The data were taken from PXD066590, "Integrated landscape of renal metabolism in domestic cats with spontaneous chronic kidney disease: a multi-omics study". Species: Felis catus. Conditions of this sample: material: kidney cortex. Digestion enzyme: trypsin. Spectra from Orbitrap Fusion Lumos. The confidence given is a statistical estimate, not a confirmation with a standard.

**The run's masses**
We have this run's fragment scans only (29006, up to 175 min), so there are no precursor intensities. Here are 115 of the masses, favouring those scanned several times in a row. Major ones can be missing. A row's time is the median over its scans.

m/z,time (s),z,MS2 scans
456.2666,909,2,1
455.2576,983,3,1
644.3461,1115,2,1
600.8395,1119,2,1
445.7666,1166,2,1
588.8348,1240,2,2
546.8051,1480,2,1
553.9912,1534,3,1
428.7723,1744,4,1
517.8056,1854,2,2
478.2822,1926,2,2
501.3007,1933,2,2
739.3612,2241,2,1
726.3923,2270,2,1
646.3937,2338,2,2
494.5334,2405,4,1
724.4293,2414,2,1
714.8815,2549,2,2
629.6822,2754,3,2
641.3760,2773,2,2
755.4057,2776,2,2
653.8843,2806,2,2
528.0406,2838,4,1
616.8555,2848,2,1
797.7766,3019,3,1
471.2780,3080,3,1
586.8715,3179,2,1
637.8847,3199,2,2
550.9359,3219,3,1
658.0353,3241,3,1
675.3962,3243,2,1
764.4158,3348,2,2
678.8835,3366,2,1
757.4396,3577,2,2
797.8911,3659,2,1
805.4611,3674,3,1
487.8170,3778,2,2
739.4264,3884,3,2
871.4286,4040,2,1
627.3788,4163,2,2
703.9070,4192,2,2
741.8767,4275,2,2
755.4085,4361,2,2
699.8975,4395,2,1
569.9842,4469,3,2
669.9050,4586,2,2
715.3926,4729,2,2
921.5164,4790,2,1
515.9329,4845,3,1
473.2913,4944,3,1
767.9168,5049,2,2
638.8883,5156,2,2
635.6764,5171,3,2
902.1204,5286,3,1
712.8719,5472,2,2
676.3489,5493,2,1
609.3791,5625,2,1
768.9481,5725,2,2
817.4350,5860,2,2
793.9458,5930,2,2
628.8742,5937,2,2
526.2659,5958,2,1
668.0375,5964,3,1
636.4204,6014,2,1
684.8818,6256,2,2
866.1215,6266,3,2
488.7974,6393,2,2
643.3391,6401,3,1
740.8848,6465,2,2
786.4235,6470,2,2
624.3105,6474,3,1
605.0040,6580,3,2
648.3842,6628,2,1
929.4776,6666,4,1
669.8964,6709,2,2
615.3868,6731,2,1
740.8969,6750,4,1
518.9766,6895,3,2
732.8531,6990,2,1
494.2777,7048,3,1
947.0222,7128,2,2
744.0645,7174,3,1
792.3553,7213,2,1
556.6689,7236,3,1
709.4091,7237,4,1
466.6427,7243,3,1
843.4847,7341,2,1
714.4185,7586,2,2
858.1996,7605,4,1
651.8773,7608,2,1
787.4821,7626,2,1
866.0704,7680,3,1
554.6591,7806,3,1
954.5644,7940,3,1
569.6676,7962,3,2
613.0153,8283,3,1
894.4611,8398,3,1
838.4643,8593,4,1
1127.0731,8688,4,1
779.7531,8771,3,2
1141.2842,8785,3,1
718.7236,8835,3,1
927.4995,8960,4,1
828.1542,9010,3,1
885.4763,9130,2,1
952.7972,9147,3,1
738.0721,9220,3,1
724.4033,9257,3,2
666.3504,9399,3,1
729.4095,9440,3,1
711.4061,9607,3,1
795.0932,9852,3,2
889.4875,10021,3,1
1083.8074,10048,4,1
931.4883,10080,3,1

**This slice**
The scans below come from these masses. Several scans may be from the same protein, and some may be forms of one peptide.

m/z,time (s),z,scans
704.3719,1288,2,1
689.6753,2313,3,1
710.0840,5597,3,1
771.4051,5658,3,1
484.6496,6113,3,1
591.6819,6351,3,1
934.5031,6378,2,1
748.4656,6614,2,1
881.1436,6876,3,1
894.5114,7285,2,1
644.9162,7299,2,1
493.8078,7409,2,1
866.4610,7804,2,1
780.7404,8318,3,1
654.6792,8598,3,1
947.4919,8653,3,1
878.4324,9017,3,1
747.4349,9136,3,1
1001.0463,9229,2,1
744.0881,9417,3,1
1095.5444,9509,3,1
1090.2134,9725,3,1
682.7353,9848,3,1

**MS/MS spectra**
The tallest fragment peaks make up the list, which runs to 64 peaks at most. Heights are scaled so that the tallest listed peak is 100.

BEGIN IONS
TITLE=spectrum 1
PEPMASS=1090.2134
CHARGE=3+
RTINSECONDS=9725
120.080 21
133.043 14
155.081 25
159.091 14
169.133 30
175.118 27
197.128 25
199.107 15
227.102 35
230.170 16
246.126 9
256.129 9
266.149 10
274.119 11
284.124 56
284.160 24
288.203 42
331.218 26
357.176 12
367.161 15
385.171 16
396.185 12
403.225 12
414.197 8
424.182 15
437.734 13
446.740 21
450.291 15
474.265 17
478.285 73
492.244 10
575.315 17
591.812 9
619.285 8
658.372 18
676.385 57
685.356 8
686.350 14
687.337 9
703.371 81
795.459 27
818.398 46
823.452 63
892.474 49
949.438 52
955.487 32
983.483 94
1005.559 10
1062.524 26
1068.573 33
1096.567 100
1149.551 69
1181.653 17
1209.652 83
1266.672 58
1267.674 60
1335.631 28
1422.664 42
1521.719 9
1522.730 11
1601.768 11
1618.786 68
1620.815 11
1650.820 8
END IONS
Proposed peptide: (+229.16)-TFPTFC(+57.02)LLGPEGTPVSWSLMDQTGEIR
Reliability: 99%
Source protein: Glycine N-acyltransferase-like protein (GLYAT, A0ABI7YFY7)
Peaks accounted for:
* 120.080 = F immonium
* 133.043 = C(cam) immonium
* 155.081 = int(GP)
* 159.091 = W immonium
* 169.133 = int(PV-CO)
* 175.118 = y1
* 197.128 = int(PV)
* 199.107 = int(PT)
* 227.102 = int(PE)
* 230.170 = intact tag
* 246.126 = int(C(+57.02)L-CO)
* 256.129 = int(GTP)
* 266.149 = int(PVS-H2O)
* 274.119 = int(C(+57.02)L)
* 284.124 = int(GPE)
* 284.160 = int(PVS)
* 288.203 = y2
* 331.218 = b1
* 385.171 = int(PEGT)
* 450.291 = a2
* 474.265 = y4
* 478.285 = b2
* 575.315 = y5
* 619.285 = int(PTFC(+57.02)L)
* 658.372 = b4-H2O
* 676.385 = b4
* 685.356 = y6-H2O
* 686.350 = y6-NH3
* 703.371 = y6
* 795.459 = a5
* 818.398 = y7
* 823.452 = b5
* 949.438 = y8
* 955.487 = a6
* 983.483 = b6
* 1062.524 = y9
* 1068.573 = a7
* 1096.567 = b7
* 1149.551 = y10
* 1181.653 = a8
* 1209.652 = b8
* 1266.672 = b9
* 1267.674 = b9 isotope
* 1335.631 = y11
* 1422.664 = y12
* 1521.719 = y13
* 1522.730 = y13 isotope
* 1601.768 = y14-NH3
* 1618.786 = y14

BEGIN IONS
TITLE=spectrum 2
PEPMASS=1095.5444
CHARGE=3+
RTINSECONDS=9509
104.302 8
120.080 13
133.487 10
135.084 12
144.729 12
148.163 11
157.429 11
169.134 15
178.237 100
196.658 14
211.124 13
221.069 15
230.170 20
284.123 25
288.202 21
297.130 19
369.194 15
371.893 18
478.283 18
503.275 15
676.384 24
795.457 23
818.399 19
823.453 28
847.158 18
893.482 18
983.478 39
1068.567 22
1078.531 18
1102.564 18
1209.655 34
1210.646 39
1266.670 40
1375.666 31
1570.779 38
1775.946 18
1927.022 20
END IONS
Against scan 1, this peptide measures about 15.99 Da heavier. The peaks in common include that scan's b2, b4, b5, b6, b8, b9, y2 and y7.
Proposed peptide: (+229.16)-TFPTFC(+57.02)LLGPEGTPVSWSLM(+15.99)DQTGEIR
Reliability: 90%
Source protein: Glycine N-acyltransferase-like protein (GLYAT, A0ABI7YFY7)
Peaks accounted for:
* 120.080 = F immonium
* 230.170 = intact tag
* 284.123 = int(GPE)
* 288.202 = y2
* 478.283 = b2
* 676.384 = b4
* 795.457 = a5
* 818.399 = y7
* 823.453 = b5
* 983.478 = b6
* 1209.655 = b8
* 1266.670 = b9
* 1570.779 = y14-CH4SO

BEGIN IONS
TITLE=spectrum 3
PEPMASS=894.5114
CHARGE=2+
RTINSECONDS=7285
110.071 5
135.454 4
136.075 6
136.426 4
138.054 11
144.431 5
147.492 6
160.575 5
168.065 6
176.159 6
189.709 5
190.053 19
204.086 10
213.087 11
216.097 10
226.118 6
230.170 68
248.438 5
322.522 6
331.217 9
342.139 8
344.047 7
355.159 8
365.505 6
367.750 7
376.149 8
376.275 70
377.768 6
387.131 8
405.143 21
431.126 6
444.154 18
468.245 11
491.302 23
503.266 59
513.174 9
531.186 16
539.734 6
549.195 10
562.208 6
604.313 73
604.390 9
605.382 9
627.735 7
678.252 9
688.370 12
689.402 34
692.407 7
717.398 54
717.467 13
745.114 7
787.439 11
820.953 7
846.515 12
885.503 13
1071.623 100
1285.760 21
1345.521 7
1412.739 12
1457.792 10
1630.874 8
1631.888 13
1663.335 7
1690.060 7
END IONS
Proposed peptide: (+229.16)-TGDTIPQELLDK(+229.16)
Reliability: 99%
Source protein: Thimet oligopeptidase (THOP1, A0ABI7YAK7)
Peaks accounted for:
* 226.118 = int(PQ)
* 230.170 = intact tag
* 331.217 = b1
* 355.159 = int(PQE)
* 376.275 = y1
* 468.245 = int(IPQE)
* 491.302 = y2
* 503.266 = b3
* 604.313 = b4
* 604.390 = y3
* 689.402 = a5
* 717.398 = b5
* 717.467 = y4
* 846.515 = y5
* 885.503 = prec-H2O^2+
* 1071.623 = y7
* 1285.760 = y9
* 1412.739 = b11
* 1457.792 = y11

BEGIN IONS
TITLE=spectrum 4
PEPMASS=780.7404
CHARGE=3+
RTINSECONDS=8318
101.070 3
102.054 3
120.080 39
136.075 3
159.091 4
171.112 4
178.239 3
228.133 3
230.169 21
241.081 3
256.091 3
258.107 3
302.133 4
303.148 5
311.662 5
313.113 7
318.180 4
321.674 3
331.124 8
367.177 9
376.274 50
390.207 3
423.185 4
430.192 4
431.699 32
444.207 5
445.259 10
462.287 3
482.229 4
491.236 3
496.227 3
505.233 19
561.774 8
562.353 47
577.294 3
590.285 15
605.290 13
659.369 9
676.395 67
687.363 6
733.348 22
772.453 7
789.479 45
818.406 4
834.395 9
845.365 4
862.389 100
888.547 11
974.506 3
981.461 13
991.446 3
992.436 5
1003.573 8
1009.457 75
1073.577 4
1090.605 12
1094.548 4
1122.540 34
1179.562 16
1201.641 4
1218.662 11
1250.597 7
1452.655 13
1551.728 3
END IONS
Proposed peptide: (+229.16)-TNC(+57.02)QEFLGASDVINWK(+229.16)
Reliability: 99%
Source protein: Glycine N-acyltransferase-like protein (GLYAT, A0ABI7YFY7)
Peaks accounted for:
* 101.070 = Q immonium
* 102.054 = E immonium
* 120.080 = F immonium
* 159.091 = W immonium
* 171.112 = int(LG)
* 228.133 = int(IN)
* 230.169 = intact tag
* 258.107 = int(QE)
* 302.133 = int(SDV)
* 318.180 = int(FLG)
* 331.124 = int(GASD)
* 376.274 = y1
* 445.259 = b2
* 562.353 = y2
* 577.294 = a3
* 605.290 = b3
* 659.369 = y3-NH3
* 676.395 = y3
* 733.348 = b4
* 772.453 = y4-NH3
* 789.479 = y4
* 834.395 = a5
* 845.365 = b5-NH3
* 862.389 = b5
* 888.547 = y5
* 981.461 = a6
* 991.446 = b6-H2O
* 992.436 = b6-NH3
* 1003.573 = y6
* 1009.457 = b6
* 1073.577 = y7-NH3
* 1090.605 = y7
* 1094.548 = a7
* 1122.540 = b7
* 1179.562 = b8
* 1201.641 = y9-NH3
* 1218.662 = y9
* 1250.597 = b9
* 1452.655 = b11
* 1551.728 = b12

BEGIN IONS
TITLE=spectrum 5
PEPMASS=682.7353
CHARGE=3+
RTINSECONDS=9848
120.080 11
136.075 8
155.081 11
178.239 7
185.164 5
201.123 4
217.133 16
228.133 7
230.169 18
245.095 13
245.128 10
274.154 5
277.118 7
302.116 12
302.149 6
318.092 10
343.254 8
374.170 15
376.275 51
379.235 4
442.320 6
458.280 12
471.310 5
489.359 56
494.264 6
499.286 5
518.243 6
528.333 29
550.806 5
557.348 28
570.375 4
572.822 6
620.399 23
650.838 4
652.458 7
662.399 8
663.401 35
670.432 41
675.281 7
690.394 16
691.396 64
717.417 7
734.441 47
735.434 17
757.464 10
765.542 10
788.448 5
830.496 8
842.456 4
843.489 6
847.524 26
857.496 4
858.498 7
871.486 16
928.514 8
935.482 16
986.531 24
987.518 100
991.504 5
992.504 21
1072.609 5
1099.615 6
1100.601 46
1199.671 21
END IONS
Proposed peptide: (+229.16)-LDVLSN(+0.98)DLVINMLK(+229.16)
Reliability: 95%
Source protein: Fructose-1,6-bisphosphatase 1 (FBP1, A0ABI7WF20)
Peaks accounted for:
* 201.123 = int(LS)
* 228.133 = int(IN)
* 230.169 = intact tag
* 318.092 = int(SN(+0.98)D)
* 343.254 = b1
* 376.275 = y1
* 458.280 = b2
* 489.359 = y2
* 557.348 = b3
* 620.399 = y3
* 670.432 = b4
* 717.417 = y4-NH3
* 734.441 = y4
* 757.464 = b5
* 830.496 = y5-NH3
* 847.524 = y5
* 987.518 = b7
* 1072.609 = a8
* 1100.601 = b8
* 1199.671 = b9

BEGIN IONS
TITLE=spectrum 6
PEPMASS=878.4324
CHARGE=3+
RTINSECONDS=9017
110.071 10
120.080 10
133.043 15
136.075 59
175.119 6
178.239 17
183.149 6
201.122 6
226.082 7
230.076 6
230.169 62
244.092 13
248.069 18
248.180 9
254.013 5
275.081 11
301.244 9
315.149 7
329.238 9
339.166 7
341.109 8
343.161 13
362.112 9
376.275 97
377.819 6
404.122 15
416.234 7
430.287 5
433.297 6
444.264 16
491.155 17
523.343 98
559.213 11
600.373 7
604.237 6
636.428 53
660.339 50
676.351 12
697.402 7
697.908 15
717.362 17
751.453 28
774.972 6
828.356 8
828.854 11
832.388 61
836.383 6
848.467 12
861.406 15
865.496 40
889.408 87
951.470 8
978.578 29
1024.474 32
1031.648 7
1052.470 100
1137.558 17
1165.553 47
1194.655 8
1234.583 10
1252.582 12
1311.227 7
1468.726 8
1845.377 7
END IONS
Proposed peptide: (+229.16)-VDTDGN(+0.98)GYISC(+57.02)NELNDLFK(+229.16)
Reliability: 99%
Source protein: Lymphocyte cytosolic protein 1 (LCP1, A0ABI7ZKA3)
Peaks accounted for:
* 120.080 = F immonium
* 133.043 = C(cam) immonium
* 136.075 = Y immonium
* 201.122 = int(IS)
* 226.082 = int(NE-H2O)
* 230.076 = int(ND)
* 230.169 = intact tag
* 244.092 = int(NE)
* 248.069 = int(SC(+57.02))
* 275.081 = int(C(+57.02)N)
* 301.244 = a1
* 329.238 = b1
* 343.161 = int(LND)
* 362.112 = int(SC(+57.02)N)
* 376.275 = y1
* 404.122 = int(C(+57.02)NE)
* 444.264 = b2
* 491.155 = int(SC(+57.02)NE)
* 523.343 = y2
* 636.428 = y3
* 660.339 = b4
* 717.362 = b5
* 751.453 = y4
* 832.388 = b6
* 848.467 = y5-NH3
* 865.496 = y5
* 889.408 = b7
* 978.578 = y6
* 1024.474 = a8
* 1052.470 = b8
* 1137.558 = a9
* 1165.553 = b9
* 1234.583 = b10-H2O
* 1252.582 = b10
* 1468.726 = y10

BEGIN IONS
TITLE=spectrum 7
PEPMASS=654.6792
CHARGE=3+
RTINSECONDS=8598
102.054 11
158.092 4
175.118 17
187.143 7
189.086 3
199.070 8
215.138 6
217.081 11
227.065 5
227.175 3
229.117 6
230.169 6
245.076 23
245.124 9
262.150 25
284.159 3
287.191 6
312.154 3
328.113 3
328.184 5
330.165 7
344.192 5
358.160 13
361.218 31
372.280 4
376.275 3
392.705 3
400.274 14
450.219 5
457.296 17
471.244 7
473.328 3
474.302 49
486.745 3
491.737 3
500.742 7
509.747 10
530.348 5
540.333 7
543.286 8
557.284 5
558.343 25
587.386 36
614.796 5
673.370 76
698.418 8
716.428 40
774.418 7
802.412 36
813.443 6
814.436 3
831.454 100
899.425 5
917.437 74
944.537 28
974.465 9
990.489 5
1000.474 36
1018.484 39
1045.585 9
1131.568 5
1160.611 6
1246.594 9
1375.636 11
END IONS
Proposed peptide: (+229.16)-GLGTDEDTLDEILVSR
Reliability: 99%
Source protein: Annexin (ANXA1, A0ABI7YAP7)
Peaks accounted for:
* 102.054 = E immonium
* 158.092 = y1-NH3
* 175.118 = y1
* 187.143 = int(TL-CO)
* 189.086 = int(TD-CO)
* 199.070 = int(TD-H2O)
* 215.138 = int(TL)
* 217.081 = int(TD)
* 227.065 = int(DE-H2O)
* 227.175 = int(IL)
* 229.117 = int(LD)
* 230.169 = intact tag
* 245.076 = int(DE)
* 245.124 = y2-NH3
* 262.150 = y2
* 287.191 = b1
* 312.154 = int(DTL-H2O)
* 330.165 = int(DTL)
* 344.192 = y3-NH3
* 358.160 = int(LDE)
* 361.218 = y3
* 372.280 = a2
* 400.274 = b2
* 457.296 = b3
* 471.244 = int(LDEI)
* 474.302 = y4
* 530.348 = a4
* 540.333 = b4-H2O
* 558.343 = b4
* 587.386 = y5
* 673.370 = b5
* 698.418 = y6-H2O
* 716.428 = y6
* 774.418 = a6
* 802.412 = b6
* 813.443 = y7-H2O
* 831.454 = y7
* 899.425 = b7-H2O
* 917.437 = b7
* 944.537 = y8
* 990.489 = a8
* 1000.474 = b8-H2O
* 1018.484 = b8
* 1045.585 = y9
* 1131.568 = b9
* 1160.611 = y10
* 1246.594 = b10
* 1375.636 = b11

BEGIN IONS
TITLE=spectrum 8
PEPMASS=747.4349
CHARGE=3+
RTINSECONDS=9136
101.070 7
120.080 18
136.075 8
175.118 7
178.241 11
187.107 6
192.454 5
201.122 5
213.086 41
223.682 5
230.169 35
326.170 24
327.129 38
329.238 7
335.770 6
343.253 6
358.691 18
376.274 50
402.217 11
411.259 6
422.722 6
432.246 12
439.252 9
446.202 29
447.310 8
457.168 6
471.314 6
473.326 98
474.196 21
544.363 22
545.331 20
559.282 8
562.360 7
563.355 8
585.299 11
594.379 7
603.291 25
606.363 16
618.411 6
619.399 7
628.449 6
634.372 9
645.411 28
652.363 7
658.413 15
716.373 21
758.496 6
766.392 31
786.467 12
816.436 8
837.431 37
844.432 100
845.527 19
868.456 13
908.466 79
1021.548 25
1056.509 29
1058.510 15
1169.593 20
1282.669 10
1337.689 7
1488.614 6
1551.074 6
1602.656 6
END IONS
Proposed peptide: (+229.16)-GN(+0.98)SGGIQPDLLISLTAPK(+229.16)
Reliability: 98%
Source protein: NAD(P)H-hydrate epimerase (NAXE, A0ABI7X5R1)
Peaks accounted for:
* 101.070 = Q immonium
* 230.169 = intact tag
* 326.170 = int(PDL)
* 376.274 = y1
* 402.217 = b2
* 439.252 = int(PDLL)
* 473.326 = y2
* 544.363 = y3
* 603.291 = b5
* 645.411 = y4
* 716.373 = b6
* 758.496 = y5
* 816.436 = a7
* 844.432 = b7
* 845.527 = y6
* 1056.509 = b9
* 1169.593 = b10
* 1282.669 = b11

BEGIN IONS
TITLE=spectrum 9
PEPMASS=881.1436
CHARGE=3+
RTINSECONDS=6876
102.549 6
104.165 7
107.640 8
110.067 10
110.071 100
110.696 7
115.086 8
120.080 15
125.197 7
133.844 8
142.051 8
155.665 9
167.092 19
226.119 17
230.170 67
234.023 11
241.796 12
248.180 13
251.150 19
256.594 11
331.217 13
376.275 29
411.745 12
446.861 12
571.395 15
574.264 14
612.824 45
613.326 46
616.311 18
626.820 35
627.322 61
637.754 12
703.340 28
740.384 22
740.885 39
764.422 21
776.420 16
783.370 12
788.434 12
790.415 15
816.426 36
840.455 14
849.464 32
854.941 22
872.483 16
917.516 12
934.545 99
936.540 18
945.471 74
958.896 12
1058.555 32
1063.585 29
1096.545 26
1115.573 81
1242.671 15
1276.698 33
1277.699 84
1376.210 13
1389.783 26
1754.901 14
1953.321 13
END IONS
Proposed peptide: (+229.16)-EEGASLELGHLNVEPHEGLLLR
Reliability: 99%
Source protein: Glycosyl hydrolase family 13 catalytic domain-containing protein (SLC3A2, A0ABI8A966)
Peaks accounted for:
* 110.071 = H immonium
* 230.170 = intact tag
* 251.150 = int(HL)
* 331.217 = a1
* 571.395 = y5
* 616.311 = b4
* 626.820 = b10^2+
* 703.340 = b5
* 740.384 = b12^2+
* 740.885 = b12^2+ isotope
* 788.434 = a6
* 816.426 = b6
* 917.516 = y8-NH3
* 934.545 = y8
* 945.471 = b7
* 1058.555 = b8
* 1063.585 = y9
* 1115.573 = b9
* 1276.698 = y11
* 1389.783 = y12

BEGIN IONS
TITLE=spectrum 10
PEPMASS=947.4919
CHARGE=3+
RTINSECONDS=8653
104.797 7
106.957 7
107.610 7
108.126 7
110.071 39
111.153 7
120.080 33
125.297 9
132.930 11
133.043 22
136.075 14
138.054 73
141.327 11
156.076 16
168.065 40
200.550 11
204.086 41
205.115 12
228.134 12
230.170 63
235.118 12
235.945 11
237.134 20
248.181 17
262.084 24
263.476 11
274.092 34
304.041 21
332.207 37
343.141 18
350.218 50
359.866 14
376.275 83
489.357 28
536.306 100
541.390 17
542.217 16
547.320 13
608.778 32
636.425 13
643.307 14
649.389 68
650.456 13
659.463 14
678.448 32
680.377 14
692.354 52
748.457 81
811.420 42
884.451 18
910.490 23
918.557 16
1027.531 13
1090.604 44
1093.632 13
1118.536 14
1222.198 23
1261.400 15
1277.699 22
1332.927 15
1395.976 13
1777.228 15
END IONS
Proposed peptide: HVIPMNPNTNDLFSAVGDGIVLC(+57.02)K(+229.16)
Reliability: 90%
Source protein: Lymphocyte cytosolic protein 1 (LCP1, A0ABI7ZKA3)
Peaks accounted for:
* 110.071 = H immonium
* 120.080 = F immonium
* 133.043 = C(cam) immonium
* 228.134 = int(AVG)
* 230.170 = intact tag
* 237.134 = b2
* 332.207 = b3-H2O
* 343.141 = int(PMN)
* 350.218 = b3
* 376.275 = y1
* 536.306 = y2
* 542.217 = int(PNTND)
* 608.778 = b11-NH3^2+
* 649.389 = y3
* 692.354 = b6
* 748.457 = y4
* 918.557 = y6
* 1090.604 = y8
* 1118.536 = b10

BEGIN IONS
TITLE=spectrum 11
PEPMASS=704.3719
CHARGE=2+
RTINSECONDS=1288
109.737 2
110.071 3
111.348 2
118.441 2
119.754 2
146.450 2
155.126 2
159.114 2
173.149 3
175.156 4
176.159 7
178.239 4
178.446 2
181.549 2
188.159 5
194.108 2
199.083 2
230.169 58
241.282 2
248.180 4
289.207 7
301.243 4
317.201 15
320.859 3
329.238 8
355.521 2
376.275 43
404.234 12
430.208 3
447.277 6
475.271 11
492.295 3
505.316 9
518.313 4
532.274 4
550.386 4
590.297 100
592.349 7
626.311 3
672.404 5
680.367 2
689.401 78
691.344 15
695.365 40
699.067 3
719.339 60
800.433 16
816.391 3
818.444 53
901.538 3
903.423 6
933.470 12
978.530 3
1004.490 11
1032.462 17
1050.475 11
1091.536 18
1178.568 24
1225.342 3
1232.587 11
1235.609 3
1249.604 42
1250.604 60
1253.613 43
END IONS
Proposed peptide: (+229.16)-SSADEPSEK(+229.16)
Reliability: 99%
Source protein: Fructose-1,6-bisphosphatase 1 (FBP1, A0ABI7WF20)
Peaks accounted for:
* 230.169 = intact tag
* 289.207 = a1
* 317.201 = b1
* 376.275 = y1
* 404.234 = b2
* 447.277 = a3
* 475.271 = b3
* 505.316 = y2
* 590.297 = b4
* 592.349 = y3
* 689.401 = y4
* 691.344 = a5
* 695.365 = prec-H2O^2+
* 719.339 = b5
* 800.433 = y5-H2O
* 816.391 = b6
* 818.444 = y5
* 903.423 = b7
* 933.470 = y6
* 1032.462 = b8
* 1091.536 = y8

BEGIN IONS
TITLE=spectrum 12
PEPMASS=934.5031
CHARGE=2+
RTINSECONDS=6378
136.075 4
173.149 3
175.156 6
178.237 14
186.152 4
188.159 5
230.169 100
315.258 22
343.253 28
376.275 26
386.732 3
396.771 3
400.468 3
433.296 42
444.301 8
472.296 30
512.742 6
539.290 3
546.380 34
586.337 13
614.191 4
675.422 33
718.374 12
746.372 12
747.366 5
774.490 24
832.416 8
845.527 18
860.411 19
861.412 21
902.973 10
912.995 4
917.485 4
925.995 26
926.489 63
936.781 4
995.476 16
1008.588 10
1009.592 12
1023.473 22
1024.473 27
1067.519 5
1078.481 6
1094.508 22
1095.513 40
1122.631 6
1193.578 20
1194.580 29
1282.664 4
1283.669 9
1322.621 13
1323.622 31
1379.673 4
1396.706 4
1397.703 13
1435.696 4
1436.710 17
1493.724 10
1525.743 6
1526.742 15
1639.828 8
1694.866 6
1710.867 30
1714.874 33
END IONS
Proposed peptide: (+229.16)-LENC(+57.02)NYAVELGK(+229.16)
Reliability: 50%
Alternative assignments: (+229.16)-IENC(+57.02)NYAVELGK(+229.16) (confidence 50%)
These differ only by I and L, which have the same mass.
Source protein: Lymphocyte cytosolic protein 1 (LCP1, A0ABI7ZKA3)
Peaks accounted for (best match):
* 136.075 = Y immonium
* 230.169 = intact tag
* 315.258 = a1
* 343.253 = b1
* 376.275 = y1
* 433.296 = y2
* 444.301 = a2
* 472.296 = b2
* 546.380 = y3
* 586.337 = b3
* 675.422 = y4
* 718.374 = a4
* 746.372 = b4
* 774.490 = y5
* 832.416 = a5
* 845.527 = y6
* 860.411 = b5
* 861.412 = b5 isotope
* 925.995 = prec-NH3^2+
* 995.476 = a6
* 1008.588 = y7
* 1009.592 = y7 isotope
* 1023.473 = b6
* 1024.473 = b6 isotope
* 1094.508 = b7
* 1122.631 = y8
* 1193.578 = b8
* 1194.580 = b8 isotope
* 1282.664 = y9
* 1322.621 = b9
* 1379.673 = y10-NH3
* 1396.706 = y10
* 1435.696 = b10
* 1525.743 = y11

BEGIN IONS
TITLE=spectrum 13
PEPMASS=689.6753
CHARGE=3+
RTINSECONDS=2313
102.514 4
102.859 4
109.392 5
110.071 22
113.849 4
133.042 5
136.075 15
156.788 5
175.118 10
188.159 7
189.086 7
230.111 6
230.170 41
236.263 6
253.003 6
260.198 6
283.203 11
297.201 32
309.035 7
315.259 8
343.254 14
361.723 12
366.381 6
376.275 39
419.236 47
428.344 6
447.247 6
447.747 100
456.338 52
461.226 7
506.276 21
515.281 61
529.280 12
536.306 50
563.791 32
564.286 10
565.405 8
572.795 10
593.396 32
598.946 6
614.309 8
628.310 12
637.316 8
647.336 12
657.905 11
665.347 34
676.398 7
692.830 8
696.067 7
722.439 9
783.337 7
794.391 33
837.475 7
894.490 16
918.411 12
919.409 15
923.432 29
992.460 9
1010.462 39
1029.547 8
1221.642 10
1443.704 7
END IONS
Proposed peptide: (+229.16)-IIHEDGYSEEEC(+57.02)K(+229.16)
Reliability: 99%
Source protein: a variant or close relative of Guanine nucleotide-binding protein G(i) subunit alpha-2 (GNAI2, A0ABI8ARD0)
Peaks accounted for:
* 110.071 = H immonium
* 133.042 = C(cam) immonium
* 136.075 = Y immonium
* 230.170 = intact tag
* 297.201 = b3^2+
* 315.259 = a1
* 343.254 = b1
* 361.723 = b4^2+
* 376.275 = y1
* 419.236 = b5^2+
* 428.344 = a2
* 447.747 = b6^2+
* 456.338 = b2
* 529.280 = b7^2+
* 536.306 = y2
* 563.791 = b8-H2O^2+
* 565.405 = a3
* 572.795 = b8^2+
* 593.396 = b3
* 628.310 = b9-H2O^2+
* 637.316 = b9^2+
* 647.336 = y3-H2O
* 665.347 = y3
* 692.830 = b10-H2O^2+
* 722.439 = b4
* 794.391 = y4
* 894.490 = b6
* 923.432 = y5
* 992.460 = y6-H2O
* 1010.462 = y6

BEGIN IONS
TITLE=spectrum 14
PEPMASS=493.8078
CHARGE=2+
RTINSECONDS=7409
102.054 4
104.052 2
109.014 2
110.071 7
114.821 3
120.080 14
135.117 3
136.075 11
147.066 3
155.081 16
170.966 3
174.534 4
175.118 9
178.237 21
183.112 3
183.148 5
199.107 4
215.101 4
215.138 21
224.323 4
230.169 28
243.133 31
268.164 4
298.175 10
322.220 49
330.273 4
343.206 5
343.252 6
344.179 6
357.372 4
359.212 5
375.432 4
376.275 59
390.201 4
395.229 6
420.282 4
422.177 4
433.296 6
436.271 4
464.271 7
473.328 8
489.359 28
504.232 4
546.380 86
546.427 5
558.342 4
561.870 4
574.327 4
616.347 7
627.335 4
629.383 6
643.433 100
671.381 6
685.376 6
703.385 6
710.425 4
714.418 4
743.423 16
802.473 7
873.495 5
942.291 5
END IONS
Proposed peptide: (+42.01)-VTTLGPK(+229.16)
Reliability: 75%
Alternative assignments: something unlisted (confidence 25%)
Source protein: Leishmanolysin-like peptidase (LMLN, A0ABI7XH92), if the peptide is right
Peaks accounted for:
* 215.138 = a2
* 230.169 = intact tag
* 243.133 = b2
* 268.164 = int(LGP)
* 322.220 = y4^2+
* 344.179 = b3
* 376.275 = y1
* 473.328 = y2
* 643.433 = y4

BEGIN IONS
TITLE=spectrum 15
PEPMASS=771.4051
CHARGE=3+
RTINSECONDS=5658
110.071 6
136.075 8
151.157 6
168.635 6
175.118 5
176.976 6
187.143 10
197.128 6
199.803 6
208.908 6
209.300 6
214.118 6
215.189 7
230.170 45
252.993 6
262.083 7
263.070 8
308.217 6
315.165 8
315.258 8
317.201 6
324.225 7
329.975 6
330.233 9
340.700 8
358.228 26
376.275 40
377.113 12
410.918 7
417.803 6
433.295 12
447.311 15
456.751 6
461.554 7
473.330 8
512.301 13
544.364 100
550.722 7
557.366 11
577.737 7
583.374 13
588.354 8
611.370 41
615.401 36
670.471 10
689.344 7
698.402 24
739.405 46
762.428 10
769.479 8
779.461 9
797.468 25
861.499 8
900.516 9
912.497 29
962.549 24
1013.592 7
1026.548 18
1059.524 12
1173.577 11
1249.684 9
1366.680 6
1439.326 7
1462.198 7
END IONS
Proposed peptide: (+229.16)-GAPGVSVDM(+15.99)NITYM(+15.99)APAK(+229.16)
Reliability: 99%
Source protein: Thioesterase domain-containing protein (ACOT13, A0ABI7ZDU6)
Peaks accounted for:
* 136.075 = Y immonium
* 230.170 = intact tag
* 262.083 = int(M(+15.99)N)
* 263.070 = int(DM(+15.99))
* 330.233 = a2
* 358.228 = b2
* 376.275 = y1
* 377.113 = int(DM(+15.99)N)
* 447.311 = y2
* 512.301 = b4
* 544.364 = y3
* 583.374 = a5
* 611.370 = b5
* 615.401 = y4
* 698.402 = b6
* 769.479 = a7
* 779.461 = b7-H2O
* 797.468 = b7
* 861.499 = y6-CH4SO
* 912.497 = b8
* 962.549 = y7-CH4SO
* 1026.548 = y7
* 1059.524 = b9
* 1173.577 = b10

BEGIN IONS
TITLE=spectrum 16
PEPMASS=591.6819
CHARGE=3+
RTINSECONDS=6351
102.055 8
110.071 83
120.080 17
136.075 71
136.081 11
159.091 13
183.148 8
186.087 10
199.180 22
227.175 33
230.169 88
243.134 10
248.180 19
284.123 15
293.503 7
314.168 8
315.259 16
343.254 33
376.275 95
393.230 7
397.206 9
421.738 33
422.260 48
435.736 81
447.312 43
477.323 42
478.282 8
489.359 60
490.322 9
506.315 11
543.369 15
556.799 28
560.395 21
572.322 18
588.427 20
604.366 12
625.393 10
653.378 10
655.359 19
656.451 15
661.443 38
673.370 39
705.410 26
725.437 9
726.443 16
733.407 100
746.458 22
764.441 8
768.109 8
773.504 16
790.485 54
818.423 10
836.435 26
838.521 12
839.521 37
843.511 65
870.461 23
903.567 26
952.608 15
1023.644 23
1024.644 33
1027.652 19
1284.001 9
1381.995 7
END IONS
Proposed peptide: (+229.16)-LFNEHIEALTK(+229.16)
Reliability: 99%
Source protein: Transcription elongation regulator 1 (TCERG1, A0ABI7YSV4)
Peaks accounted for:
* 102.055 = E immonium
* 110.071 = H immonium
* 120.080 = F immonium
* 230.169 = intact tag
* 314.168 = int(IEA)
* 315.259 = a1
* 343.254 = b1
* 376.275 = y1
* 435.736 = b5^2+
* 477.323 = y2
* 490.322 = b2
* 556.799 = b7^2+
* 604.366 = b3
* 661.443 = y4
* 705.410 = a4
* 733.407 = b4
* 790.485 = y5
* 870.461 = b5
* 903.567 = y6

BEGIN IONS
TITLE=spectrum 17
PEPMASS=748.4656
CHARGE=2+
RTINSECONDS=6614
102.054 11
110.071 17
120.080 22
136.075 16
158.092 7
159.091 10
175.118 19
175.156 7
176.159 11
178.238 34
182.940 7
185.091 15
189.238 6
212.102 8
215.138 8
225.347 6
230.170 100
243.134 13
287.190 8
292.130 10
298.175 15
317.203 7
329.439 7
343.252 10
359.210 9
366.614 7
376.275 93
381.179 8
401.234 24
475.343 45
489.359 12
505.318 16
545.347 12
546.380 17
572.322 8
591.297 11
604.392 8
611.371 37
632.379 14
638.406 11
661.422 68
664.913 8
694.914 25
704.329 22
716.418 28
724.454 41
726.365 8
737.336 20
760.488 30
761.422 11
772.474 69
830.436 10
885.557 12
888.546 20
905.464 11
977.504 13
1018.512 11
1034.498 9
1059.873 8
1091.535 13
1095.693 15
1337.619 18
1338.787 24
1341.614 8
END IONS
Proposed peptide: (+229.16)-GNPLLPEGLK(+229.16)
Reliability: 99%
Source protein: Indoleamine 2,3-dioxygenase 1 (IDO1, A0ABI7ZWV3)
Peaks accounted for:
* 102.054 = E immonium
* 230.170 = intact tag
* 287.190 = b1
* 376.275 = y1
* 401.234 = b2
* 489.359 = y2
* 546.380 = y3
* 611.371 = b4
* 724.454 = b5
* 772.474 = y5
* 885.557 = y6
* 1095.693 = y8

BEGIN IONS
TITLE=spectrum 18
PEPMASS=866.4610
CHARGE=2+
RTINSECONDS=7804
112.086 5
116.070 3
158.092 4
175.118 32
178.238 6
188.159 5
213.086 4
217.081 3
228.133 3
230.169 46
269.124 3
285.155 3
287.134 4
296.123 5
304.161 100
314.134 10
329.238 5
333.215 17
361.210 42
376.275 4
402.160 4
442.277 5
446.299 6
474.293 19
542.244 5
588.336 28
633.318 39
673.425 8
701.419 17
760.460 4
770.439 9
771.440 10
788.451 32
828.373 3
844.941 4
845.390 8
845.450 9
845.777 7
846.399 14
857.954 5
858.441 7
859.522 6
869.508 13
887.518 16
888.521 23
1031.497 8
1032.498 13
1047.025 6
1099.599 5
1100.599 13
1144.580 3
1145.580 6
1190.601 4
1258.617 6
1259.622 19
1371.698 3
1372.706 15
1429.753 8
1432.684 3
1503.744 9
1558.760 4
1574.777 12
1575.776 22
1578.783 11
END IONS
Proposed peptide: (+229.16)-MINLSVPDTIDER
Reliability: 99%
Source protein: Lymphocyte cytosolic protein 1 (LCP1, A0ABI7ZKA3)
Peaks accounted for:
* 112.086 = R-NH3 immonium
* 158.092 = y1-NH3
* 175.118 = y1
* 213.086 = int(PD)
* 217.081 = int(DT)
* 228.133 = int(IN)
* 230.169 = intact tag
* 287.134 = y2-NH3
* 296.123 = int(PDT-H2O)
* 304.161 = y2
* 314.134 = int(PDT)
* 333.215 = a1
* 361.210 = b1
* 402.160 = y3-NH3
* 446.299 = a2
* 474.293 = b2
* 542.244 = int(PDTID)
* 588.336 = b3
* 633.318 = y5
* 673.425 = a4
* 701.419 = b4
* 760.460 = a5
* 770.439 = b5-H2O
* 788.451 = b5
* 828.373 = y7-NH3
* 845.390 = y7
* 859.522 = a6
* 869.508 = b6-H2O
* 887.518 = b6
* 1031.497 = y9
* 1099.599 = b8
* 1144.580 = y10
* 1258.617 = y11
* 1371.698 = y12

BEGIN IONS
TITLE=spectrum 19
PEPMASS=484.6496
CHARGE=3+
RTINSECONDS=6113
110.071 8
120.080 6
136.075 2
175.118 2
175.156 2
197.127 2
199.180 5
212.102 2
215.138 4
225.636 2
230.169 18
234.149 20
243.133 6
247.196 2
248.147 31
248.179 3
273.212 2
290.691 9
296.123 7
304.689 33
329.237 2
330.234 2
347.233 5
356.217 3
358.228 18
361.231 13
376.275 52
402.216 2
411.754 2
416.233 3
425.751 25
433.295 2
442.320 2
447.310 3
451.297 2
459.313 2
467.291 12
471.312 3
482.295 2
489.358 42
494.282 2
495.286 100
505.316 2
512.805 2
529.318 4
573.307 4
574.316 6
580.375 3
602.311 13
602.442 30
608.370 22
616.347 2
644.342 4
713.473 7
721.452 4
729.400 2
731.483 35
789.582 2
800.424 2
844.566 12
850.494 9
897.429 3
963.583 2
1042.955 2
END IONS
Proposed peptide: (+229.16)-QHLLELLK(+229.16)
Reliability: 99%
Source protein: Thioesterase domain-containing protein (ACOT13, A0ABI7ZDU6)
Peaks accounted for:
* 110.071 = H immonium
* 215.138 = int(LE-CO)
* 230.169 = intact tag
* 243.133 = int(LE)
* 248.147 = b2^2+
* 304.689 = b3^2+
* 330.234 = a1
* 356.217 = int(LLE)
* 358.228 = b1
* 361.231 = b4^2+
* 376.275 = y1
* 425.751 = b5^2+
* 467.291 = a2
* 482.295 = b6^2+
* 489.358 = y2
* 495.286 = b2
* 580.375 = a3
* 602.442 = y3
* 608.370 = b3
* 713.473 = y4-H2O
* 721.452 = b4
* 731.483 = y4
* 844.566 = y5
* 850.494 = b5
* 963.583 = b6

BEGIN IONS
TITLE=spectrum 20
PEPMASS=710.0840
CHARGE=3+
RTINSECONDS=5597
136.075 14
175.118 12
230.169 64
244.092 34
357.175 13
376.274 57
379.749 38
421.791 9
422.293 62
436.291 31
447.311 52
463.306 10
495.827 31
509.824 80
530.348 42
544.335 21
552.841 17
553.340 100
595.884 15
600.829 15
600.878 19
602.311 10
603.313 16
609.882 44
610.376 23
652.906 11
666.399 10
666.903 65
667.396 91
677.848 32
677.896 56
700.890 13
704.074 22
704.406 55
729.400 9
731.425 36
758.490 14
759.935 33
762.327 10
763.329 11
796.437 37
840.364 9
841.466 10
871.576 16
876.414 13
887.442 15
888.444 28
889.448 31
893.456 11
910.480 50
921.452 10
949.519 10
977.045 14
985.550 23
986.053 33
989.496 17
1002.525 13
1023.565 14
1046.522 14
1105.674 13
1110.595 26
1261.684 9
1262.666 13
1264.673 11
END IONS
Proposed peptide: (+229.16)-K(+229.16)GNIFSLNEGYAK(+229.16)
Reliability: 99%
Source protein: Fructose-1,6-bisphosphatase 1 (FBP1, A0ABI7WF20)
Peaks accounted for:
* 136.075 = Y immonium
* 230.169 = intact tag
* 244.092 = int(NE)
* 357.175 = int(LNE)
* 376.274 = y1
* 379.749 = b3^2+
* 436.291 = b4^2+
* 447.311 = y2
* 509.824 = b5^2+
* 544.335 = b6-H2O^2+
* 553.340 = b6^2+
* 600.878 = b7-H2O^2+
* 609.882 = b7^2+
* 610.376 = y3
* 666.903 = b8^2+
* 667.396 = y4
* 704.074 = prec-H2O^3+
* 704.406 = prec-NH3^3+
* 731.425 = b9^2+
* 758.490 = b3
* 759.935 = b10^2+
* 796.437 = y5
* 841.466 = b11^2+
* 871.576 = b4
* 893.456 = y6-NH3
* 910.480 = y6
* 1023.565 = y7
* 1105.674 = b6
* 1110.595 = y8

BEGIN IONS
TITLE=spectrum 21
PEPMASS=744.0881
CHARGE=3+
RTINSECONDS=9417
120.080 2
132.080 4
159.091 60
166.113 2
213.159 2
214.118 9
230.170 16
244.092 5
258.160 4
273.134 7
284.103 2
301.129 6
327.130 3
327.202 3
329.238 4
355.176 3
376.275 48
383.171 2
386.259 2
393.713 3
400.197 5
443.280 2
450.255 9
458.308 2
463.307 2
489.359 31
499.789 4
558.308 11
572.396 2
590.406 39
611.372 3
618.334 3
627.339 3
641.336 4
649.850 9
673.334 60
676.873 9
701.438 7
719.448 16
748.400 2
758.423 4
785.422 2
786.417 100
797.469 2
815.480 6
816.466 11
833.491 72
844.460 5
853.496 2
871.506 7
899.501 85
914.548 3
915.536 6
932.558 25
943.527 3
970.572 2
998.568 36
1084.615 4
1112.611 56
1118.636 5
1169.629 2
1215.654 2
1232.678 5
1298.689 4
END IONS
Proposed peptide: (+229.16)-VNDDIIVNWVNETLK(+229.16)
Reliability: 99%
Source protein: Lymphocyte cytosolic protein 1 (LCP1, A0ABI7ZKA3)
Peaks accounted for:
* 159.091 = W immonium
* 213.159 = int(IV)
* 214.118 = int(VN)
* 230.170 = intact tag
* 244.092 = int(NE)
* 273.134 = int(NW-CO)
* 301.129 = int(NW)
* 327.202 = int(IVN)
* 329.238 = b1
* 376.275 = y1
* 400.197 = int(VNW)
* 443.280 = b2
* 489.359 = y2
* 558.308 = b3
* 572.396 = y3-H2O
* 590.406 = y3
* 673.334 = b4
* 701.438 = y4-H2O
* 719.448 = y4
* 758.423 = a5
* 786.417 = b5
* 815.480 = y5-H2O
* 816.466 = y5-NH3
* 833.491 = y5
* 871.506 = a6
* 899.501 = b6
* 914.548 = y6-H2O
* 915.536 = y6-NH3
* 932.558 = y6
* 970.572 = a7
* 998.568 = b7
* 1084.615 = a8
* 1112.611 = b8
* 1118.636 = y7
* 1215.654 = y8-NH3
* 1232.678 = y8
* 1298.689 = b9

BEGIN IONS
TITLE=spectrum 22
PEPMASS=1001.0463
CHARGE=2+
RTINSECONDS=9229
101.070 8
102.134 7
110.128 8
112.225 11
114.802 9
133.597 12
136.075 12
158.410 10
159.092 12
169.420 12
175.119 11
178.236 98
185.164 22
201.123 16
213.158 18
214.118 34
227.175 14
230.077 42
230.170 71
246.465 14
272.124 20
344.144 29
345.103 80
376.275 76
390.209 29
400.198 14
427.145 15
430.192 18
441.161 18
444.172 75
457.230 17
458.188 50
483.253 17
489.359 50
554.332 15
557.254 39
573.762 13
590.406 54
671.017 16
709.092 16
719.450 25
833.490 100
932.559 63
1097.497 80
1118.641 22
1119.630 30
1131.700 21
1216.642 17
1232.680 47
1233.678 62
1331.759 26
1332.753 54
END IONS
Compared with scan 21, this peptide measures about 229.16 Da lighter. Recurring here: scan 21's y1, y2, y3, y4, y5, y6, y7 and y8. Moved by the same mass: scan 21's b2 to 214.118, b4 to 444.172, b5 to 557.254.
Proposed peptide: VNDDIIVNWVNETLK(+229.16)
Reliability: 99%
Source protein: Lymphocyte cytosolic protein 1 (LCP1, A0ABI7ZKA3)
Peaks accounted for:
* 159.092 = W immonium
* 214.118 = b2
* 230.170 = intact tag
* 344.144 = int(DDI)
* 345.103 = int(NDD)
* 376.275 = y1
* 400.198 = int(VNW)
* 427.145 = b4-NH3
* 444.172 = b4
* 457.230 = int(DDII)
* 458.188 = int(NDDI)
* 489.359 = y2
* 557.254 = b5
* 590.406 = y3
* 719.450 = y4
* 833.490 = y5
* 932.559 = y6
* 1118.641 = y7
* 1232.680 = y8
* 1233.678 = y8 isotope
* 1331.759 = y9

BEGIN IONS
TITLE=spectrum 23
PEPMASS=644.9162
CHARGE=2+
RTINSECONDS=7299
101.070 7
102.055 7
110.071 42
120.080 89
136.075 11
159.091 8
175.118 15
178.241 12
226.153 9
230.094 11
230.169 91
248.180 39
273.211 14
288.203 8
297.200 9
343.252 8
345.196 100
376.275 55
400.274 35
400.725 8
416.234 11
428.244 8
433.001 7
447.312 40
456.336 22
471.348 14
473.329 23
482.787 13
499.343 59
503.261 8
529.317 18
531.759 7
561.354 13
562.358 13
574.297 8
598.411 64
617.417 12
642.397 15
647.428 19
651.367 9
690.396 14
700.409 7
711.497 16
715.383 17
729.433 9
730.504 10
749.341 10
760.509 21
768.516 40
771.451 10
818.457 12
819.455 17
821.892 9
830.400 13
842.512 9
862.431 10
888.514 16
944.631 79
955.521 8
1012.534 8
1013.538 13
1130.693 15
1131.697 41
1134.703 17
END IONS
Proposed peptide: (+229.16)-N(+0.98)ALLSLAK(+229.16)
Reliability: 99%
Source protein: Annexin (ANXA1, A0ABI7YAP7)
Peaks accounted for:
* 230.169 = intact tag
* 345.196 = b1
* 376.275 = y1
* 416.234 = b2
* 447.312 = y2
* 529.317 = b3
* 642.397 = b4
* 647.428 = y4
* 729.433 = b5
* 760.509 = y5
* 842.512 = b6
* 944.631 = y7

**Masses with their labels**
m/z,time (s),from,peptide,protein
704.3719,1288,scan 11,(+229.16)-SSADEPSEK(+229.16),FBP1
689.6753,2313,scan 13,(+229.16)-IIHEDGYSEEEC(+57.02)K(+229.16),a variant or close relative of GNAI2
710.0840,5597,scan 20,(+229.16)-K(+229.16)GNIFSLNEGYAK(+229.16),FBP1
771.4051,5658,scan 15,(+229.16)-GAPGVSVDM(+15.99)NITYM(+15.99)APAK(+229.16),ACOT13
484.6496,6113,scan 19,(+229.16)-QHLLELLK(+229.16),ACOT13
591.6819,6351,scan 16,(+229.16)-LFNEHIEALTK(+229.16),TCERG1
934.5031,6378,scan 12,(+229.16)-LENC(+57.02)NYAVELGK(+229.16) (I or L uncertain),LCP1
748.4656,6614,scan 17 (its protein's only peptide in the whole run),(+229.16)-GNPLLPEGLK(+229.16),IDO1 (rests on one peptide)
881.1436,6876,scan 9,(+229.16)-EEGASLELGHLNVEPHEGLLLR,SLC3A2
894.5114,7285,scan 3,(+229.16)-TGDTIPQELLDK(+229.16),THOP1
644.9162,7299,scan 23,(+229.16)-N(+0.98)ALLSLAK(+229.16),ANXA1
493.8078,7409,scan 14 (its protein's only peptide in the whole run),(+42.01)-VTTLGPK(+229.16) (uncertain),"LMLN, if the peptide is right (rests on one peptide)"
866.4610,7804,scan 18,(+229.16)-MINLSVPDTIDER,LCP1
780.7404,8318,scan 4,(+229.16)-TNC(+57.02)QEFLGASDVINWK(+229.16),GLYAT
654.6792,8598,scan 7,(+229.16)-GLGTDEDTLDEILVSR,ANXA1
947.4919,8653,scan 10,HVIPMNPNTNDLFSAVGDGIVLC(+57.02)K(+229.16),LCP1
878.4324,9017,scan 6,(+229.16)-VDTDGN(+0.98)GYISC(+57.02)NELNDLFK(+229.16),LCP1
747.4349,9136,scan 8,(+229.16)-GN(+0.98)SGGIQPDLLISLTAPK(+229.16),NAXE
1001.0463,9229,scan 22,VNDDIIVNWVNETLK(+229.16),LCP1
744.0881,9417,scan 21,(+229.16)-VNDDIIVNWVNETLK(+229.16),LCP1
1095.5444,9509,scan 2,(+229.16)-TFPTFC(+57.02)LLGPEGTPVSWSLM(+15.99)DQTGEIR,GLYAT
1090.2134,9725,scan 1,(+229.16)-TFPTFC(+57.02)LLGPEGTPVSWSLMDQTGEIR,GLYAT
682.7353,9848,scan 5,(+229.16)-LDVLSN(+0.98)DLVINMLK(+229.16),FBP1

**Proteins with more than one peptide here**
- Scans 1, 2 and 4: 2 peptides of Glycine N-acyltransferase-like protein (GLYAT, A0ABI7YFY7). These scans cover residues 83-98 and 202-228 of its 295 residues.
- Scans 5, 11 and 20: 3 peptides of Fructose-1,6-bisphosphatase 1 (FBP1, A0ABI7WF20). These scans cover residues 74-87, 143-151 and 206-218 of its 338 residues.
- Scans 6, 10, 12, 18, 21 and 22: 5 peptides of Lymphocyte cytosolic protein 1 (LCP1, A0ABI7ZKA3). These scans cover residues 145-163, 266-302, 581-592 and 640-654 of its 751 residues.
- Scans 7 and 23: 2 peptides of Annexin (ANXA1, A0ABI7YAP7). These scans cover residues 148-163 and 197-204 of its 364 residues.
- Scans 15 and 19: 2 peptides of Thioesterase domain-containing protein (ACOT13, A0ABI7ZDU6). These scans cover residues 6-13 and 78-95 of its 145 residues.